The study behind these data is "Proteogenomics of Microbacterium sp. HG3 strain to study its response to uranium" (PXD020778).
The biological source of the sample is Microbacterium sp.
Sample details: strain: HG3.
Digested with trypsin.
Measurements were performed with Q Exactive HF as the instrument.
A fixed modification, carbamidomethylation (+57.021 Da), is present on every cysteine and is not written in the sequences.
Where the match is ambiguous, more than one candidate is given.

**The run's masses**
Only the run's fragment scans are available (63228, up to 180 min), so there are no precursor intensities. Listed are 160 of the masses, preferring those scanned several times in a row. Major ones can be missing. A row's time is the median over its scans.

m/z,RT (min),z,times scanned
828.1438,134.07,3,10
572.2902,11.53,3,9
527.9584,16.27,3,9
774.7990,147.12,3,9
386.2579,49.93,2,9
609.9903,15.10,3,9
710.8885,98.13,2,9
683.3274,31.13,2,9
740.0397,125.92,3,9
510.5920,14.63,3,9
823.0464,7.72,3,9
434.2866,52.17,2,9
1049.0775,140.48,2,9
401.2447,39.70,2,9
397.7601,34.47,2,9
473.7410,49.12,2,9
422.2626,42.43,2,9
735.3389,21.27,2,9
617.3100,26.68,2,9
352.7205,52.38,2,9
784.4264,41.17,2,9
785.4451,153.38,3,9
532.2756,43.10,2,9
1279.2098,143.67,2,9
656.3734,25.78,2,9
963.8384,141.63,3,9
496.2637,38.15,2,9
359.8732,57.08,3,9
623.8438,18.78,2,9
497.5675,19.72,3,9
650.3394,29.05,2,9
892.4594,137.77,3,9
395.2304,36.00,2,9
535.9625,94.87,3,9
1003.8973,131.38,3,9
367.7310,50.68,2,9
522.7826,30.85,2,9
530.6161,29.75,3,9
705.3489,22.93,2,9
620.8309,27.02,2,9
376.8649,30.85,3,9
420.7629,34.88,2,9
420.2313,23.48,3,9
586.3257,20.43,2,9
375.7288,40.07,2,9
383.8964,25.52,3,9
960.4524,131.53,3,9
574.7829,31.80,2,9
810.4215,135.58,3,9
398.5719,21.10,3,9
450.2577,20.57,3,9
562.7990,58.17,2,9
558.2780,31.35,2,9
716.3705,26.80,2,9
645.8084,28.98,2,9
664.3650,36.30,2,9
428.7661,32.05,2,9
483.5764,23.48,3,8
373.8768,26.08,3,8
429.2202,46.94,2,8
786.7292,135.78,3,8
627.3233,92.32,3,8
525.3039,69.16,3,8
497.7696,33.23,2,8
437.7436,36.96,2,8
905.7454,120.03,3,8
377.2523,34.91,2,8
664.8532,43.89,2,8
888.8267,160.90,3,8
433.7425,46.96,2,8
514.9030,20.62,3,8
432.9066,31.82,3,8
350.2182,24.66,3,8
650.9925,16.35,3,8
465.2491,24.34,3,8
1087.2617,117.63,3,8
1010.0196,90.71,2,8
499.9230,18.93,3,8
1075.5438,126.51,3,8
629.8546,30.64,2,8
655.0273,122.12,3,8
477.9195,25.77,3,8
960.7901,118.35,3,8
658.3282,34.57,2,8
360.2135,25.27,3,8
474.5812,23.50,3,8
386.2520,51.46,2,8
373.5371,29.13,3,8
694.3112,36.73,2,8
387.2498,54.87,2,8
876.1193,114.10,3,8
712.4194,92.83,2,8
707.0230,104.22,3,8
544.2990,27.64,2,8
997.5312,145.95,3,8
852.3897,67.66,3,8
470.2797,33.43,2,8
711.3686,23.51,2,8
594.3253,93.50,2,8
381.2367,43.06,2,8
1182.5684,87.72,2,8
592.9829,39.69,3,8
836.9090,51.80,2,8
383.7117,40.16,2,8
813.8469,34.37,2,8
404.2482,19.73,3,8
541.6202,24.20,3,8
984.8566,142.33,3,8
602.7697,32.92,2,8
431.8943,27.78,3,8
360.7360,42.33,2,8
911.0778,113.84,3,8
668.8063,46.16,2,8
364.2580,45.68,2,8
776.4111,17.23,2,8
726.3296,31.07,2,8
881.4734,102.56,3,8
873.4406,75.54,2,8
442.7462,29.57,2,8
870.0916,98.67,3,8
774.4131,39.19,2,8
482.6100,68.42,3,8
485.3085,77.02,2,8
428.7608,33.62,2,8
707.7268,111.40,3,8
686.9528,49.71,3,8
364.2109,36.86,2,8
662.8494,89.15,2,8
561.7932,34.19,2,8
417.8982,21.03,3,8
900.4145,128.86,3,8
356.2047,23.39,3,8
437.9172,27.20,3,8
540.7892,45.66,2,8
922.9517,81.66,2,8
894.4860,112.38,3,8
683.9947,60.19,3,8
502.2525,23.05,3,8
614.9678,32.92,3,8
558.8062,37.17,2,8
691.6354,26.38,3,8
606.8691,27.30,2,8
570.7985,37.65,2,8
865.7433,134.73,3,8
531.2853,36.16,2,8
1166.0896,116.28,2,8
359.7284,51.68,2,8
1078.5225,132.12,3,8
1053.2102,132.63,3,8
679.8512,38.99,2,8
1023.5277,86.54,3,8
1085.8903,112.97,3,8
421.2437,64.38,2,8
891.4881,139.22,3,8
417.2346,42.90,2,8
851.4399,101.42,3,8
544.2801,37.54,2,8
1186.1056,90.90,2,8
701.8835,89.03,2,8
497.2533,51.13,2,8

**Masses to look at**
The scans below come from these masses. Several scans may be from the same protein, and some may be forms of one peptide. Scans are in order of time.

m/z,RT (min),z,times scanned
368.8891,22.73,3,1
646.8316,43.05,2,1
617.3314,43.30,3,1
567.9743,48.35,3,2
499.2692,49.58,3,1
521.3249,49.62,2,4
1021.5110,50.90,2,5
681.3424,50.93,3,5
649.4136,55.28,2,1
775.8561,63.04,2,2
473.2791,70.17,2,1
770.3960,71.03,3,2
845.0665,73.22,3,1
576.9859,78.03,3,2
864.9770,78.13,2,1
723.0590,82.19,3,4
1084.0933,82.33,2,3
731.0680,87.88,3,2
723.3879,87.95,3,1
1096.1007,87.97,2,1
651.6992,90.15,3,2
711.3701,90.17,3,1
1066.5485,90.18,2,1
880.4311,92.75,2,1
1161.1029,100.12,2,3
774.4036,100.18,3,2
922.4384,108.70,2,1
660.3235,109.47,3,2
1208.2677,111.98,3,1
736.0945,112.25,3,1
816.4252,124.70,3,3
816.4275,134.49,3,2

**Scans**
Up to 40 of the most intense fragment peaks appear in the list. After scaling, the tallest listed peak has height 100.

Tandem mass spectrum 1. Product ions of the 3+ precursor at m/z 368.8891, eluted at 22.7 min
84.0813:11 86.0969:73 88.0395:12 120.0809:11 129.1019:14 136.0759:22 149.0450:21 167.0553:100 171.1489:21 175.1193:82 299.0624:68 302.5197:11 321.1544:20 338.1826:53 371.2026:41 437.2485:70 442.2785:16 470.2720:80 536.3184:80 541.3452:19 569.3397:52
Rank 1: VRDVVVVYR
Confidence in the match: high
Fragment annotation:
88.0395: immonium D
120.0809: b2-17^2+
136.0759: immonium Y
175.1193: y1
321.1544: y2-17
338.1826: y2
371.2026: b3
437.2485: y3
442.2785: a4
470.2720: b4
536.3184: y4
541.3452: a5
569.3397: b5

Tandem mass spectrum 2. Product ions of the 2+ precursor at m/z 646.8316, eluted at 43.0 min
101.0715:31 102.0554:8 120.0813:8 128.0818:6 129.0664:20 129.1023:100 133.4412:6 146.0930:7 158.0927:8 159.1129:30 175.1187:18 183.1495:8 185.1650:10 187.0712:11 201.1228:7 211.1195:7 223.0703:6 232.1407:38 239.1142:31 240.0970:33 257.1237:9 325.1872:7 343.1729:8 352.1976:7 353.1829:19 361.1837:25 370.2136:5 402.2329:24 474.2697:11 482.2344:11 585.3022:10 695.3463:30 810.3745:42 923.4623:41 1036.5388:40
Rank 1: QQILDNVSGYR
Confidence in the match: high
Fragment annotation:
101.0715: a1
158.0927: y1-17
175.1187: y1
239.1142: b2-18
240.0970: b2-17
257.1237: b2
352.1976: b3-18
353.1829: b3-17
482.2344: y4
695.3463: y6
810.3745: y7
923.4623: y8
1036.5388: y9

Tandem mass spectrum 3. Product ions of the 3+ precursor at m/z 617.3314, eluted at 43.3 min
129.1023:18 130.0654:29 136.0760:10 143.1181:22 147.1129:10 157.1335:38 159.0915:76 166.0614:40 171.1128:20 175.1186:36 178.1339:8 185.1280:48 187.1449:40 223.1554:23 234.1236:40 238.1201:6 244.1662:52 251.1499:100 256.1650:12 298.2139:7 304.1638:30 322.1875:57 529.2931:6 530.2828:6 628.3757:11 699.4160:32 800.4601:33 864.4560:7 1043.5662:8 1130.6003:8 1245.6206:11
Rank 1: LHAIAVDSGWTAVREPK
Confidence in the match: fairly high
Fragment annotation:
129.1023: y1-18
143.1181: AV-28 internal
147.1129: y1
157.1335: AI-28 internal
159.0915: immonium W
171.1128: AV internal
185.1280: AI internal
223.1554: a2
244.1662: y2
251.1499: b2
256.1650: AIA internal
322.1875: b3
628.3757: y5
699.4160: y6
800.4601: y7
864.4560: b9
1043.5662: y9
1130.6003: y10
1245.6206: y11

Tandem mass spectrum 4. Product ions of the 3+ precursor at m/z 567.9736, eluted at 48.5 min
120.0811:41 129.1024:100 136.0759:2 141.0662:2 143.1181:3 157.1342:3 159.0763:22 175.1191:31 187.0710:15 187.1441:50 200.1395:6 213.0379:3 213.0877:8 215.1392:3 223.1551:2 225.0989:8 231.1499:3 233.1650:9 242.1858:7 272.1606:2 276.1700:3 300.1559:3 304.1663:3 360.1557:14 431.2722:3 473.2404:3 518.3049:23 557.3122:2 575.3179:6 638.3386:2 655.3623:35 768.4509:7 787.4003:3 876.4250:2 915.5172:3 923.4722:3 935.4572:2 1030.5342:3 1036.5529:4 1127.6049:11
Rank 1: DAIKFPDFIHSQKR
Confidence in the match: high
Fragment annotation:
120.0811: immonium F
159.0763: a2
175.1191: y1
187.0710: b2
213.0877: PD internal
225.0989: HS internal
242.1858: IK internal
272.1606: a3
276.1700: KF internal
300.1559: b3
360.1557: FPD internal
431.2722: y3
473.2404: PDFI internal
518.3049: y4
557.3122: b5-18
575.3179: b5
638.3386: y5-17
655.3623: y5
768.4509: y6
787.4003: b7
915.5172: y7
1030.5342: y8
1127.6049: y9

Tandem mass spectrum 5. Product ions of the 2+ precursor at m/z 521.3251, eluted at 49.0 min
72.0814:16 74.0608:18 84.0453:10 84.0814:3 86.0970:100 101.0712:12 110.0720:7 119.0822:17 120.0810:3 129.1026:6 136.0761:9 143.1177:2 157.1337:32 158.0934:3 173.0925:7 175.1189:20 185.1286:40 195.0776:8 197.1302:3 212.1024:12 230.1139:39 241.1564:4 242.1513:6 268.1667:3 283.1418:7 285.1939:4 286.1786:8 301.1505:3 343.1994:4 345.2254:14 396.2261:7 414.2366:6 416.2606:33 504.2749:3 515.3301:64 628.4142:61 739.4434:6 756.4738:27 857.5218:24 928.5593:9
Rank 1: LATQIVAGLR
Confidence in the match: high
Fragment annotation:
72.0814: immonium V
74.0608: immonium T
84.0453: immonium Q-17
86.0970: immonium L/I
101.0712: immonium Q
157.1337: a2
158.0934: y1-17
173.0925: AT internal
175.1189: y1
185.1286: b2
212.1024: TQ-18 internal
230.1139: TQ internal
242.1513: QI internal
268.1667: b3-18
283.1418: ATQ-18 internal
286.1786: b3
301.1505: ATQ internal
343.1994: TQI internal
345.2254: y3
396.2261: b4-18
414.2366: b4
416.2606: y4
515.3301: y5
628.4142: y6
739.4434: y7-17
756.4738: y7
857.5218: y8
928.5593: y9

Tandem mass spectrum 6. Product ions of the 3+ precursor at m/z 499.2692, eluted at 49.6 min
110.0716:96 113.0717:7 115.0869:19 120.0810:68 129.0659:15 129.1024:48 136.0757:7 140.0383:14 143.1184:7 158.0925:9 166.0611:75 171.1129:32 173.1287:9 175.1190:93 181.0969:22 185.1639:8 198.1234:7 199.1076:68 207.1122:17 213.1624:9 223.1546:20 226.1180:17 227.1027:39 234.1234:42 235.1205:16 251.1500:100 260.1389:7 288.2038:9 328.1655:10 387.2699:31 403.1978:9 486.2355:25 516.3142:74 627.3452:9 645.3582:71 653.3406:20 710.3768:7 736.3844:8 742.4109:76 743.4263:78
Rank 1: IHPTFGTPEEVLR
Confidence in the match: high
Fragment annotation:
110.0716: immonium H
120.0810: immonium F
158.0925: y1-17
171.1129: PT-28 internal
175.1190: y1
181.0969: PT-18 internal
199.1076: PT internal
223.1546: a2
227.1027: PE internal
235.1205: HP internal
251.1500: b2
288.2038: y2
387.2699: y3
403.1978: PTFG internal
516.3142: y4
627.3452: y5-18
645.3582: y5
653.3406: b6
736.3844: b7-18
742.4109: y6

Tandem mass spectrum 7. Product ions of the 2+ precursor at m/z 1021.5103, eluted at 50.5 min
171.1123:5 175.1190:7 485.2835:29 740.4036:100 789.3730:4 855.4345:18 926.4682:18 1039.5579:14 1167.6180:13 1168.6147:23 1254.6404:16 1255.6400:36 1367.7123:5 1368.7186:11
Rank 1: AVSDSSQLSGALADPSAPAAAR
Confidence in the match: fairly high
Fragment annotation:
171.1123: b2
175.1190: y1
485.2835: y5
740.4036: y8
855.4345: y9
926.4682: y10
1039.5579: y11
1167.6180: y13
1254.6404: y14
1367.7123: y15

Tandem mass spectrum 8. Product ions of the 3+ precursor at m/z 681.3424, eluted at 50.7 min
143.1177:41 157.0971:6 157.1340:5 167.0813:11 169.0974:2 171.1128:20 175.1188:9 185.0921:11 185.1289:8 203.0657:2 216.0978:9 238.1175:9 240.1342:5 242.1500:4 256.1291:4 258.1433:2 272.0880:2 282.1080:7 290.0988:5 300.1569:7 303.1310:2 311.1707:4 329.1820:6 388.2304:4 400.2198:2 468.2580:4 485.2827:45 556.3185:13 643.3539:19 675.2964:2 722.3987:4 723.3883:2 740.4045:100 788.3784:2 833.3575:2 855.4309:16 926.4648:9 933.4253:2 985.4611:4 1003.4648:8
Same neutral mass as scan 7, in a different charge state and at about the same time. Recurring here: that scan's b2, y1, y5, y8, y9 and y10.
Rank 1: AVSDSSQLSGALADPSAPAAAR
Confidence in the match: high
Fragment annotation:
143.1177: a2
157.0971: PS-28 internal
157.1340: AL-28 internal
167.0813: PS-18 internal
169.0974: AP internal
171.1128: b2
175.1188: y1
185.0921: PS internal
185.1289: AL internal
203.0657: SD internal
216.0978: SQ internal
238.1175: PSA-18 internal
240.1342: b3-18
242.1500: QL internal
256.1291: PSA internal
258.1433: b3
272.0880: SDS-18 internal
290.0988: SDS internal
300.1569: LAD internal
303.1310: SSQ internal
311.1707: APAA internal
329.1820: SQL internal
388.2304: y4
468.2580: y5-17
485.2827: y5
556.3185: y6
643.3539: y7
675.2964: b7
722.3987: y8-18
740.4045: y8
788.3784: b8
855.4309: y9
926.4648: y10
985.4611: b11-18
1003.4648: b11

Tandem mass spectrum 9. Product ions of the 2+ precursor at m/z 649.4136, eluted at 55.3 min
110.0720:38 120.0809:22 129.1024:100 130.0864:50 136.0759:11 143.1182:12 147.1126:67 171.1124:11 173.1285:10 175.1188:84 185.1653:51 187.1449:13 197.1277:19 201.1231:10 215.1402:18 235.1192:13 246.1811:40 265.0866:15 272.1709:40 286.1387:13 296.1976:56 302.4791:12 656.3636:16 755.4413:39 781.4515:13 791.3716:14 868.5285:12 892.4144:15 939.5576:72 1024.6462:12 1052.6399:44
Rank 1: RLTGVEVIAIVK
Confidence in the match: high
Fragment annotation:
129.1024: y1-18
130.0864: y1-17
147.1126: y1
246.1811: y2
286.1387: GVE internal
656.3636: b6
755.4413: b7
868.5285: b8
939.5576: b9
1024.6462: a10
1052.6399: b10

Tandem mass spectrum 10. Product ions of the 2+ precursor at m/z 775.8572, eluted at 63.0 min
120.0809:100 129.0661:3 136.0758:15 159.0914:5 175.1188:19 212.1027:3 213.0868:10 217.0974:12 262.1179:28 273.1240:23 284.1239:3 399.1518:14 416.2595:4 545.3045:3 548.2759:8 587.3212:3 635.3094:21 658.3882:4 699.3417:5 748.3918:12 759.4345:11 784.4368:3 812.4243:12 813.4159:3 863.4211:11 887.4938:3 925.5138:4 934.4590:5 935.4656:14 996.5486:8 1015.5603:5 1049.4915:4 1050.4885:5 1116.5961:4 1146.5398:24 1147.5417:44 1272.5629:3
Rank 1: (+42.01)-TFNPDADISGNTTR
Confidence in the match: medium
Other contenders: (+42.01)-TFNPDADLSGNTTR, very low
Fragment annotation for the leading candidate:
120.0809: immonium F
175.1188: y1
212.1027: NP internal
213.0868: PD internal
262.1179: FN internal
273.1240: b2-18
284.1239: PDA internal
399.1518: PDAD internal
548.2759: y5
635.3094: y6
748.3918: y7
863.4211: y8
934.4590: y9
1049.4915: y10
1146.5398: y11
Another precursor seems to contribute: RPTDTQILAVDTGAQTIELQR (3+), giving y3 416.2595, y4 545.3045, y5 658.3882, b6 699.3417, y6 759.4345, b7 812.4243, y7 887.4938, b8 925.5138, b9 996.5486, y10 1116.5961

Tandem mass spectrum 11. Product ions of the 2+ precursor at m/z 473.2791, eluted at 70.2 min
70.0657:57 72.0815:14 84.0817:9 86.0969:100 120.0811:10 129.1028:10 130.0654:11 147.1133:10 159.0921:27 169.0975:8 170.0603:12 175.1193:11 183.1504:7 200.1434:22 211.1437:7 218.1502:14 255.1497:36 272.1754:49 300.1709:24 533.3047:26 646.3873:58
Rank 1: WLLSTIGR
Confidence in the match: fairly high
Fragment annotation:
86.0969: immonium L/I
159.0921: immonium W
175.1193: y1
272.1754: a2
300.1709: b2
533.3047: y5
646.3873: y6

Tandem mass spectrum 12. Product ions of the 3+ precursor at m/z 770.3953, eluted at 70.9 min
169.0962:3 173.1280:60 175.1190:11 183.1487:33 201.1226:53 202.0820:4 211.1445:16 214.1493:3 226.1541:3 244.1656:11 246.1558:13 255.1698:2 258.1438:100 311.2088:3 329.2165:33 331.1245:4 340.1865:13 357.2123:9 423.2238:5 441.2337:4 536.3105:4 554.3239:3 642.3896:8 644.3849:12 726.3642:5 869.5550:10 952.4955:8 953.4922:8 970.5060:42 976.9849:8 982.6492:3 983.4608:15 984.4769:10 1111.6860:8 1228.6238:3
Rank 1: SLGVPIETIGDAADPNDLREAR
Confidence in the match: fairly high
Fragment annotation:
173.1280: a2
175.1190: y1
183.1487: PI-28 internal
201.1226: b2
211.1445: PI internal
246.1558: y2
258.1438: b3
329.2165: a4
340.1865: PIE internal
357.2123: b4
441.2337: PIET internal
644.3849: y5
952.4955: y8-18
953.4922: y8-18 isotope
970.5060: y8
976.9849: y18^2+

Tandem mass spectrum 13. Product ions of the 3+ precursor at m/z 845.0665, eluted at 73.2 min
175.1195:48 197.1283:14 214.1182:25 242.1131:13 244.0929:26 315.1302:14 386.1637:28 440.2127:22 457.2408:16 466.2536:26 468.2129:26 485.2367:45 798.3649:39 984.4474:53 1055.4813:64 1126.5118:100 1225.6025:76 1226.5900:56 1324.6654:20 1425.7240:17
Rank 1: AAENVASGYSSATVVAAWMNSPGHR
Confidence in the match: fairly high
Fragment annotation:
175.1195: y1
214.1182: NV internal
242.1131: SPG internal
244.0929: EN internal
315.1302: AEN internal
386.1637: b4
457.2408: a5
466.2536: y4
468.2129: b5-17
485.2367: b5
798.3649: y7
984.4474: y8
1055.4813: y9
1126.5118: y10
1225.6025: y11
1324.6654: y12
1425.7240: y13

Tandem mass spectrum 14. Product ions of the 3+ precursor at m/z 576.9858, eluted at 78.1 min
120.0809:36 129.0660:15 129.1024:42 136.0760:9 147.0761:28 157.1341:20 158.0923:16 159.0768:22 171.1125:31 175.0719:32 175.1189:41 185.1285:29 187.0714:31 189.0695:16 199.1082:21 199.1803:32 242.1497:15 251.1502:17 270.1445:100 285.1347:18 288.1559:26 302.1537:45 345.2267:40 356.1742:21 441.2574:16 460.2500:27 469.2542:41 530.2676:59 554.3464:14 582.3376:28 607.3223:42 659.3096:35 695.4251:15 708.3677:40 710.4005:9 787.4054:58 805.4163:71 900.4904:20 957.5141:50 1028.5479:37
Rank 1: IAFHILQTPTFDVAR
Confidence in the match: high
Fragment annotation:
120.0809: immonium F
157.1341: a2
158.0923: y1-17
175.1189: y1
185.1285: b2
345.2267: y3
356.1742: AFH internal
441.2574: a4
460.2500: y4
469.2542: b4
554.3464: a5
582.3376: b5
607.3223: y5
695.4251: b6
708.3677: y6
787.4054: y7-18
805.4163: y7
Another precursor seems to contribute: SSLLGMLAGIKEPNSGR (3+), giving b2 175.0719, b3 288.1559, y5 530.2676, y6 659.3096, y8 900.4904, y9 957.5141, y10 1028.5479

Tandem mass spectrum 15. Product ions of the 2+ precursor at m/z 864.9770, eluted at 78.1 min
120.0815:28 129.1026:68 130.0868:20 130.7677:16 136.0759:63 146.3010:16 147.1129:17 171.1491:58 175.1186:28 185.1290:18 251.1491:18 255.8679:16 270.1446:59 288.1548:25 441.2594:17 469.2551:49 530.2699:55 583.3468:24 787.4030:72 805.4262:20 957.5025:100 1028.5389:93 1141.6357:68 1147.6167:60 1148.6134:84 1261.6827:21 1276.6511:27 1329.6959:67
Same neutral mass as scan 14, in a different charge state and at about the same time. The peaks in common include scan 14's b2, b4, y1 and y7.
Rank 1: IAFHILQTPTFDVAR
Confidence in the match: fairly high
Fragment annotation:
120.0815: immonium F
175.1186: y1
185.1290: b2
441.2594: a4
469.2551: b4
787.4030: y7-18
805.4262: y7
1147.6167: y10
1148.6134: y10 isotope

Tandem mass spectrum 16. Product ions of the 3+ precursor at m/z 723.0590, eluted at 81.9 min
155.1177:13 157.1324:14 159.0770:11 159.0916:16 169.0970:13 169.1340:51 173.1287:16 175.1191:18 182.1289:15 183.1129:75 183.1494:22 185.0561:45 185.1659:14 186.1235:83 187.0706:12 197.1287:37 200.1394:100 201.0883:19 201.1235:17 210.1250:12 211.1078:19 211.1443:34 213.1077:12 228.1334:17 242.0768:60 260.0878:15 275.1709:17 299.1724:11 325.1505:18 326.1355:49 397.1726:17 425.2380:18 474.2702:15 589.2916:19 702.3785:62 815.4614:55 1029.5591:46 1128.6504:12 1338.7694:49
Rank 1: QVDAETGKPLVDVILDQAGAK
Confidence in the match: fairly high
Fragment annotation:
159.0770: TG internal
183.1494: PL-28 internal
186.1235: GK internal
187.0706: DA internal
200.1394: a2
201.0883: AE internal
201.1235: y2-17
210.1250: b2-18
211.1078: b2-17
211.1443: PL internal
228.1334: b2
275.1709: y3
325.1505: b3-18
326.1355: b3-17
397.1726: b4-17
425.2380: PLVD internal
474.2702: y5
589.2916: y6
702.3785: y7
815.4614: y8
1029.5591: y10
1338.7694: y13

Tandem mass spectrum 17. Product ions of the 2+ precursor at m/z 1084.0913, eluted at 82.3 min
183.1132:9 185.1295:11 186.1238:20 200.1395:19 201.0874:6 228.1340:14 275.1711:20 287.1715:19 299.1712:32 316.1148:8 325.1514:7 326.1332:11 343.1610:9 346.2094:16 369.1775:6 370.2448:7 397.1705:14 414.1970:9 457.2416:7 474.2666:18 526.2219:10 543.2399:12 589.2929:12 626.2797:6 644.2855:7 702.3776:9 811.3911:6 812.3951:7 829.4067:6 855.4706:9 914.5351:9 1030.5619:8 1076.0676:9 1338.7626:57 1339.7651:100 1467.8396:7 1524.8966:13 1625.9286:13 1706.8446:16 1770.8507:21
The same neutral mass as scan 16, at another charge and at about the same time. The peaks in common include scan 16's b2, y3, y5, y6, y7 and y13.
Rank 1: QVDAETGKPLVDVILDQAGAK
Confidence in the match: fairly high
Fragment annotation:
186.1238: GK internal
200.1395: a2
201.0874: AE internal
228.1340: b2
275.1711: y3
287.1715: TGK internal
316.1148: DAE internal
325.1514: b3-18
326.1332: b3-17
343.1610: b3
346.2094: y4
397.1705: b4-17
414.1970: b4
457.2416: y5-17
474.2666: y5
543.2399: b5
589.2929: y6
626.2797: b6-18
644.2855: b6
702.3776: y7
811.3911: b8-18
829.4067: b8
914.5351: y9
1338.7626: y13

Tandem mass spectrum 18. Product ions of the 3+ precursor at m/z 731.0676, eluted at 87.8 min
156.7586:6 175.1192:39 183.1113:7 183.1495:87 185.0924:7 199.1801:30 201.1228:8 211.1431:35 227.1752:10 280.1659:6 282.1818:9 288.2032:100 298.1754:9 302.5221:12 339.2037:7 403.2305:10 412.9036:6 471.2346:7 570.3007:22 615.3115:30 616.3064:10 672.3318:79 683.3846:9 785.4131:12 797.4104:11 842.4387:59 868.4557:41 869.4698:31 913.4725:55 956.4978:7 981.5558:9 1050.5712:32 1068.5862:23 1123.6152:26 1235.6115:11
Rank 1: GLYHVLGGAISPIAGIGPDDLR
Confidence in the match: high
Fragment annotation:
175.1192: y1
183.1113: IS-18 internal
183.1495: PI-28 internal
185.0924: SP internal
201.1228: IS internal
211.1431: PI internal
280.1659: ISP-18 internal
282.1818: PIA internal
288.2032: y2
298.1754: ISP internal
339.2037: PIAG internal
403.2305: y3
471.2346: b4
570.3007: b5
615.3115: y5
672.3318: y6
683.3846: b6
785.4131: y7
842.4387: y8
913.4725: y9
981.5558: b10
1050.5712: b11-18
1068.5862: b11
1123.6152: y11

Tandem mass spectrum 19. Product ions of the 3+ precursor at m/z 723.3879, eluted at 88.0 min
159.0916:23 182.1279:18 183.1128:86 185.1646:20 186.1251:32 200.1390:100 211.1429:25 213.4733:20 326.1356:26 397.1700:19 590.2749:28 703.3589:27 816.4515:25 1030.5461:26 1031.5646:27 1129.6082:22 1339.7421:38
Compared with scan 17, this peptide measures about 0.97 Da heavier. Moved by the same mass: that scan's y6 to 590.2749, y7 to 703.3589, y13 to 1339.7421.
Rank 1: QVDAETGKPLVDVILDQ(+0.98)AGAK
Confidence in the match: medium
Fragment annotation:
186.1251: GK internal
200.1390: a2
211.1429: PL internal
326.1356: b3-17
397.1700: b4-17
590.2749: y6
703.3589: y7
816.4515: y8
1030.5461: y10
1129.6082: y11
1339.7421: y13

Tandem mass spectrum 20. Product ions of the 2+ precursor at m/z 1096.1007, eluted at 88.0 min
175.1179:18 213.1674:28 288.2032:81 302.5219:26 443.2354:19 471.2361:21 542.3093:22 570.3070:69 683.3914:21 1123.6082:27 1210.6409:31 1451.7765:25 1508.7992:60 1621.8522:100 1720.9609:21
Same neutral mass as scan 18, at another charge and at about the same time. Shared peaks include that scan's b4, b5, b6, y1, y2 and y11.
Rank 1: GLYHVLGGAISPIAGIGPDDLR
Confidence in the match: fairly high
Fragment annotation:
175.1179: y1
288.2032: y2
471.2361: b4
542.3093: a5
570.3070: b5
683.3914: b6
1123.6082: y11
1210.6409: y12
1451.7765: y15
1508.7992: y16
1720.9609: y18

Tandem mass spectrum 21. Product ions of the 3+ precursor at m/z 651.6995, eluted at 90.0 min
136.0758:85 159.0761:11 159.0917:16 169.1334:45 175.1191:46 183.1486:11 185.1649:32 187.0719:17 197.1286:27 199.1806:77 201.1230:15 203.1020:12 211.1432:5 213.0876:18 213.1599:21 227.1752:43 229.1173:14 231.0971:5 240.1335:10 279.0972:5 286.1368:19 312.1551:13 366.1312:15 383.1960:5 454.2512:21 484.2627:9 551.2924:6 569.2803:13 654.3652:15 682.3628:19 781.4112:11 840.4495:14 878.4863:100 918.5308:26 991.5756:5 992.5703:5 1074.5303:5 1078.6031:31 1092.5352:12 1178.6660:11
Rank 1: LLASYDLVSLPVIDAAHR
Confidence in the match: fairly high
Fragment annotation:
136.0758: immonium Y
159.0761: AS internal
169.1334: PV-28 internal
175.1191: y1
183.1486: LP-28 internal
185.1649: LV-28 internal
187.0719: DA internal
197.1286: PV internal
199.1806: a2
201.1230: SL internal
211.1432: LP internal
213.1599: LV internal
227.1752: b2
229.1173: DL internal
279.0972: YD internal
366.1312: SYD internal
454.2512: y4
569.2803: y5
682.3628: y6
878.4863: y8
991.5756: y9
992.5703: y9 isotope
1078.6031: y10

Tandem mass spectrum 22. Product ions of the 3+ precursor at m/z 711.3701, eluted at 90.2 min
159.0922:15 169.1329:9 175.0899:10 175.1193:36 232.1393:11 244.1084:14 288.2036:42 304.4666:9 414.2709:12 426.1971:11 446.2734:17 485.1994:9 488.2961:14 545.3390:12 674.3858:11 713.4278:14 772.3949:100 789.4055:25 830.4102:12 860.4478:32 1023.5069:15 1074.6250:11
Rank 1: LASGLPVGGDLEYADEVTLGR
Confidence in the match: fairly high
Fragment annotation:
175.1193: y1
232.1393: y2
426.1971: PVGGD internal
446.2734: y4
545.3390: y5
674.3858: y6
772.3949: y7-17
789.4055: y7
860.4478: y8
1023.5069: y9

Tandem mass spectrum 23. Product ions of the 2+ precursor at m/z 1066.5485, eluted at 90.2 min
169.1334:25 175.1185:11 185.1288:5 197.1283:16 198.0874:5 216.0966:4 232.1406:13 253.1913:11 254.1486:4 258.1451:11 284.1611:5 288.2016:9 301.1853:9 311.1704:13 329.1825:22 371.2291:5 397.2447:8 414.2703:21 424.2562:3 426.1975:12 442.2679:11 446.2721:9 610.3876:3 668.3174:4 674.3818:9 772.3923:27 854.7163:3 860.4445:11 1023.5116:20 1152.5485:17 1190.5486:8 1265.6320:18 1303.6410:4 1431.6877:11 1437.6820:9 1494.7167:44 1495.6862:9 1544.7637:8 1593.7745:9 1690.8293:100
Same neutral mass as scan 22, at another charge and at about the same time. The peaks in common include that scan's y1, y2, y4, y6, y8 and y9.
Rank 1: LASGLPVGGDLEYADEVTLGR
Confidence in the match: high
Fragment annotation:
169.1334: PV-28 internal
175.1185: y1
185.1288: b2
197.1283: PV internal
198.0874: ASG-18 internal
216.0966: ASG internal
232.1406: y2
254.1486: b3-18
258.1451: SGL internal
301.1853: a4
311.1704: b4-18
329.1825: b4
371.2291: VTLG internal
414.2703: a5
424.2562: b5-18
426.1975: PVGGD internal
442.2679: b5
446.2721: y4
674.3818: y6
772.3923: y7-17
860.4445: y8
1023.5116: y9
1152.5485: y10
1265.6320: y11
1437.6820: y13
1494.7167: y14
1593.7745: y15
1690.8293: y16

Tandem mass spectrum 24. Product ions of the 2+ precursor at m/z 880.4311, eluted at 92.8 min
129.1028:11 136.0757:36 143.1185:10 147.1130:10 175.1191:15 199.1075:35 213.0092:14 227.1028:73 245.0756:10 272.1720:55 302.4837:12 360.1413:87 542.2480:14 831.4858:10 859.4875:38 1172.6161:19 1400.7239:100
Rank 1: TFMRPLLPTDLDPED
Confidence in the match: low
Fragment annotation:
199.1075: PT internal
227.1028: PE internal
245.0756: y2-18
360.1413: y3
542.2480: PTDLD internal
831.4858: a7
859.4875: b7
1172.6161: b10
1400.7239: b12

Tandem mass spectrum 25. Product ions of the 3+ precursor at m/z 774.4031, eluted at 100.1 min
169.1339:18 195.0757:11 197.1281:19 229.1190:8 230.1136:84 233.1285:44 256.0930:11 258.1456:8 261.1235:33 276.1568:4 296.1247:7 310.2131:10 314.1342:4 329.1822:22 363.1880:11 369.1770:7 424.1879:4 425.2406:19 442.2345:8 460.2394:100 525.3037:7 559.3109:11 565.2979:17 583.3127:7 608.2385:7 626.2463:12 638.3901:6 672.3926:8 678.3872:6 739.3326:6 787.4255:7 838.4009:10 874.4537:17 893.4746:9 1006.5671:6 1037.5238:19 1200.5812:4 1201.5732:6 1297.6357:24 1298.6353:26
Rank 1: TQVPVLDGTLPYYSDLVPSEK
Confidence in the match: high
Fragment annotation:
169.1339: VP-28 internal
197.1281: VP internal
229.1190: LD internal
230.1136: b2
233.1285: PY-28 internal
258.1456: y2-18
261.1235: PY internal
276.1568: y2
296.1247: PSE-18 internal
310.2131: PVL internal
314.1342: PSE internal
329.1822: b3
363.1880: y3
424.1879: PYY internal
425.2406: PVLD internal
442.2345: y4-18
460.2394: y4
525.3037: b5
559.3109: y5
583.3127: PVLDGT internal
626.2463: PYYSD internal
638.3901: b6
672.3926: y6
739.3326: PYYSDL internal
787.4255: y7
874.4537: y8
893.4746: b9-18
1006.5671: b10-18
1037.5238: y9
1200.5812: y10
1297.6357: y11
1298.6353: y11 isotope

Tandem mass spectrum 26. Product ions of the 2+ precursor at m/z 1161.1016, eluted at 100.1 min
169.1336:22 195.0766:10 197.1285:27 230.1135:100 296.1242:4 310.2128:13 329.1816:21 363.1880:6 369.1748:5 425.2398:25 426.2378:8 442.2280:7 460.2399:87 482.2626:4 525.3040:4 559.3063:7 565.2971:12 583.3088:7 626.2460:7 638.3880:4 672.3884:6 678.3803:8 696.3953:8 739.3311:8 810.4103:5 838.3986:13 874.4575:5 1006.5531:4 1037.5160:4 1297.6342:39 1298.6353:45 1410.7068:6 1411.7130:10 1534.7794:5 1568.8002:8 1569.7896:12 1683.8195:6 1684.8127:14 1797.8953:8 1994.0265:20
The same neutral mass as scan 25, in a different charge state and at about the same time. Shared peaks include that scan's b6, y3, y4, y5, y6, y8, y9 and y11.
Rank 1: TQVPVLDGTLPYYSDLVPSEK
Confidence in the match: high
Fragment annotation:
169.1336: VP-28 internal
197.1285: VP internal
230.1135: b2
310.2128: PVL internal
329.1816: b3
363.1880: y3
425.2398: PVLD internal
426.2378: b4
442.2280: y4-18
460.2399: y4
482.2626: PVLDG internal
525.3040: b5
559.3063: y5
583.3088: PVLDGT internal
626.2460: PYYSD internal
638.3880: b6
672.3884: y6
739.3311: PYYSDL internal
874.4575: y8
1006.5531: b10-18
1037.5160: y9
1297.6342: y11
1298.6353: y11 isotope
1410.7068: y12
1411.7130: y12 isotope
1534.7794: b14
1568.8002: y14
1683.8195: y15

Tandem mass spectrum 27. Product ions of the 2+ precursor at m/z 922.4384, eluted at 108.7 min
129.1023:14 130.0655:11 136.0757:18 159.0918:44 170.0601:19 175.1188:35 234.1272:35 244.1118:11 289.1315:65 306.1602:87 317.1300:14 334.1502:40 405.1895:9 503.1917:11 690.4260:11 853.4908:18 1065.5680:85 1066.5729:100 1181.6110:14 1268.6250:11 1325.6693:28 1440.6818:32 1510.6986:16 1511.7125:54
Rank 1: WFADGSDPDYALLAFR
Confidence in the match: fairly high
Fragment annotation:
136.0757: immonium Y
159.0918: immonium W
175.1188: y1
306.1602: a2
334.1502: b2
405.1895: b3
690.4260: y6
853.4908: y7
1065.5680: y9
1066.5729: y9 isotope
1510.6986: y14

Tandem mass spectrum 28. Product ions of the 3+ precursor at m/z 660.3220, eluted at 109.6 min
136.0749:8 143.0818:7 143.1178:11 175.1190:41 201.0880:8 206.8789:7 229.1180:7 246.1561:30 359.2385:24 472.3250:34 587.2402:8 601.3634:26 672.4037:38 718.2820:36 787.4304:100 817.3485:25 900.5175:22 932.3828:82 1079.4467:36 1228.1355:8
Rank 1: DDRAEMVDFIDAELLAR
Confidence in the match: high
Fragment annotation:
175.1190: y1
201.0880: AE internal
229.1180: ID internal
246.1561: y2
359.2385: y3
472.3250: y4
587.2402: b5
601.3634: y5
672.4037: y6
718.2820: b6
787.4304: y7
817.3485: b7
900.5175: y8
932.3828: b8
1079.4467: b9

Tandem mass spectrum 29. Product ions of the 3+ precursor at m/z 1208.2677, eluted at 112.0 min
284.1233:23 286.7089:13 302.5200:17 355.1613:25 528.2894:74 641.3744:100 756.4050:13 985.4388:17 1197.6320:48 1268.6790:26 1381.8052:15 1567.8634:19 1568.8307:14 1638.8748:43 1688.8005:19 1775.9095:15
Rank 1: APGESQSAEQLVASYSELHAADLANTLLDLPQQR
Confidence in the match: fairly high
Fragment annotation:
284.1233: PGE internal
355.1613: b4
528.2894: y4
641.3744: y5
756.4050: y6
985.4388: b10
1268.6790: y11
1381.8052: y12
1567.8634: y14
1638.8748: y15
1775.9095: y16

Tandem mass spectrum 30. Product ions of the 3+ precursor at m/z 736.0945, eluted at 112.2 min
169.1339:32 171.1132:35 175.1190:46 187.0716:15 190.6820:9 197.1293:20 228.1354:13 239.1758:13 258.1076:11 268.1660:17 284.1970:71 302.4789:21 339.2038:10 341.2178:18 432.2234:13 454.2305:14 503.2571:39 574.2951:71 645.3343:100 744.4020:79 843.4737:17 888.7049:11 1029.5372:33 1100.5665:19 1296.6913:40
Rank 1: not identified
Seems to contain ions of: GLLIGVALTAPVAGEVVAAAQER (3+), giving b2 171.1132, y1 175.1190, b3 284.1970, y3 432.2234, y4 503.2571, y5 574.2951, y6 645.3343, y7 744.4020, y8 843.4737, y10 1029.5372, y11 1100.5665, y13 1296.6913

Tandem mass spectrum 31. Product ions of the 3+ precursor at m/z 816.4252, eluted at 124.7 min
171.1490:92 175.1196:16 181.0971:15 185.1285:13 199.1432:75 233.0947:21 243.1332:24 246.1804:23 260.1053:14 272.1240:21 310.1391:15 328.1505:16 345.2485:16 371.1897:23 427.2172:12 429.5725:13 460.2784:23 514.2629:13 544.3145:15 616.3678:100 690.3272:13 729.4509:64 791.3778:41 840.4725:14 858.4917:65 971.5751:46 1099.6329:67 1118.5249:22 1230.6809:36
Rank 1: VVMTGAMTPTEVMGALELGVDVVK
Confidence in the match: high
Fragment annotation:
171.1490: a2
185.1285: AL internal
199.1432: b2
233.0947: MT internal
243.1332: LE internal
246.1804: y2
260.1053: GAM internal
272.1240: GVD internal
310.1391: PTE-18 internal
328.1505: PTE internal
345.2485: y3
371.1897: GALE internal
427.2172: PTEV internal
460.2784: y4
616.3678: y6
690.3272: b7
729.4509: y7
791.3778: b8
840.4725: y8-18
858.4917: y8
971.5751: y9
1099.6329: y11
1118.5249: b11
1230.6809: y12

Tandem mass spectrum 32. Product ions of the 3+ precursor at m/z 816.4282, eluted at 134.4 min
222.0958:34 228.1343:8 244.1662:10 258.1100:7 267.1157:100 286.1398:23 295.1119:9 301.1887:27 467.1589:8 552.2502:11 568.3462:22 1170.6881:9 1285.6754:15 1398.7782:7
Rank 1: MYDGIVQELIDEFGRLPGIGPK
Confidence in the match: fairly high
Fragment annotation:
228.1343: VQ internal
244.1662: y2
258.1100: QE internal
267.1157: a2
286.1398: DGI internal
295.1119: b2
301.1887: y3
467.1589: b4
568.3462: y6
1398.7782: y13

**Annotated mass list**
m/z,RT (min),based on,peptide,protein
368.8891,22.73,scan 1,VRDVVVVYR,CBS domain-containing protein (A0A4Y4B508)
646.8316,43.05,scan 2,QQILDNVSGYR,WYL domain-containing protein (A0AAJ5VE97)
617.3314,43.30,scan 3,LHAIAVDSGWTAVREPK,-
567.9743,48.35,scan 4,DAIKFPDFIHSQKR,-
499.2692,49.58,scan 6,IHPTFGTPEEVLR,-
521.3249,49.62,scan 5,LATQIVAGLR,Bifunctional [glutamine synthetase] adenylyltransferase/[glutamine synthetase]-adenylyl-L-tyrosine phosphorylase (A0AAD4A0E2)
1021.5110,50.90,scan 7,AVSDSSQLSGALADPSAPAAAR,-
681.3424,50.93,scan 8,AVSDSSQLSGALADPSAPAAAR,-
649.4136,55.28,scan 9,RLTGVEVIAIVK,-
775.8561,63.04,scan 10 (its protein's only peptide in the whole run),(+42.01)-TFNPDADISGNTTR (I or L uncertain),Neutral zinc metallopeptidase (A0ACD4B798) (rests on one peptide)
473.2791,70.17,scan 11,WLLSTIGR,-
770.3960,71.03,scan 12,SLGVPIETIGDAADPNDLREAR,WYL domain-containing protein (A0AAJ5VE97)
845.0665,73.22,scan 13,AAENVASGYSSATVVAAWMNSPGHR,-
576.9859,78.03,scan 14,IAFHILQTPTFDVAR,recR
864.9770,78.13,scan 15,IAFHILQTPTFDVAR,recR
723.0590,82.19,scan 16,QVDAETGKPLVDVILDQAGAK,-
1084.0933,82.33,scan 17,QVDAETGKPLVDVILDQAGAK,-
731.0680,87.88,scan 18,GLYHVLGGAISPIAGIGPDDLR,recR
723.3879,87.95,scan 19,QVDAETGKPLVDVILDQ(+0.98)AGAK (uncertain),-
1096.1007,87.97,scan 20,GLYHVLGGAISPIAGIGPDDLR,recR
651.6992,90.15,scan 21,LLASYDLVSLPVIDAAHR,CBS domain-containing protein (A0A4Y4B508)
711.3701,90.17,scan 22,LASGLPVGGDLEYADEVTLGR,recR
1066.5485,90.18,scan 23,LASGLPVGGDLEYADEVTLGR,recR
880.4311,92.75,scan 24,TFMRPLLPTDLDPED (uncertain),-
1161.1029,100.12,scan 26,TQVPVLDGTLPYYSDLVPSEK,-
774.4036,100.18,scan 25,TQVPVLDGTLPYYSDLVPSEK,-
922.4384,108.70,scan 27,WFADGSDPDYALLAFR,Bifunctional [glutamine synthetase] adenylyltransferase/[glutamine synthetase]-adenylyl-L-tyrosine phosphorylase (A0AAD4A0E2)
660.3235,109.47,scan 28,DDRAEMVDFIDAELLAR,-
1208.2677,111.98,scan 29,APGESQSAEQLVASYSELHAADLANTLLDLPQQR,CBS domain-containing protein (A0A4Y4B508)
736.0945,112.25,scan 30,unknown,-
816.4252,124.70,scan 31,VVMTGAMTPTEVMGALELGVDVVK,-
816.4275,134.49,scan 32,MYDGIVQELIDEFGRLPGIGPK,recR

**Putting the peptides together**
- Scans 1, 21 and 29: 3 peptides of CBS domain-containing protein (F6W70_05555, A0A4Y4B508, Microbacterium maritypicum). These scans cover residues 27-35, 158-191 and 370-387 of its 421 residues.
- Scans 2 and 12: 2 peptides of WYL domain-containing protein (PWF71_08445, A0AAJ5VE97, Microbacterium maritypicum). These scans cover residues 28-38 and 63-84 of its 330 residues.
- Scans 5 and 27: 2 peptides of Bifunctional [glutamine synthetase] adenylyltransferase/[glutamine synthetase]-adenylyl-L-tyrosine phosphorylase (F6W70_08990, A0AAD4A0E2, Microbacterium maritypicum). These scans cover residues 555-570 and 751-760 of its 991 residues.
- Scans 14, 15, 18, 20, 22, 23 and 32: 4 peptides of Recombination mediator RecR (recR, A0ACD4B3I4, Microbacterium maritypicum). These scans cover residues 1-22, 27-41, 101-122 and 169-189 of its 197 residues.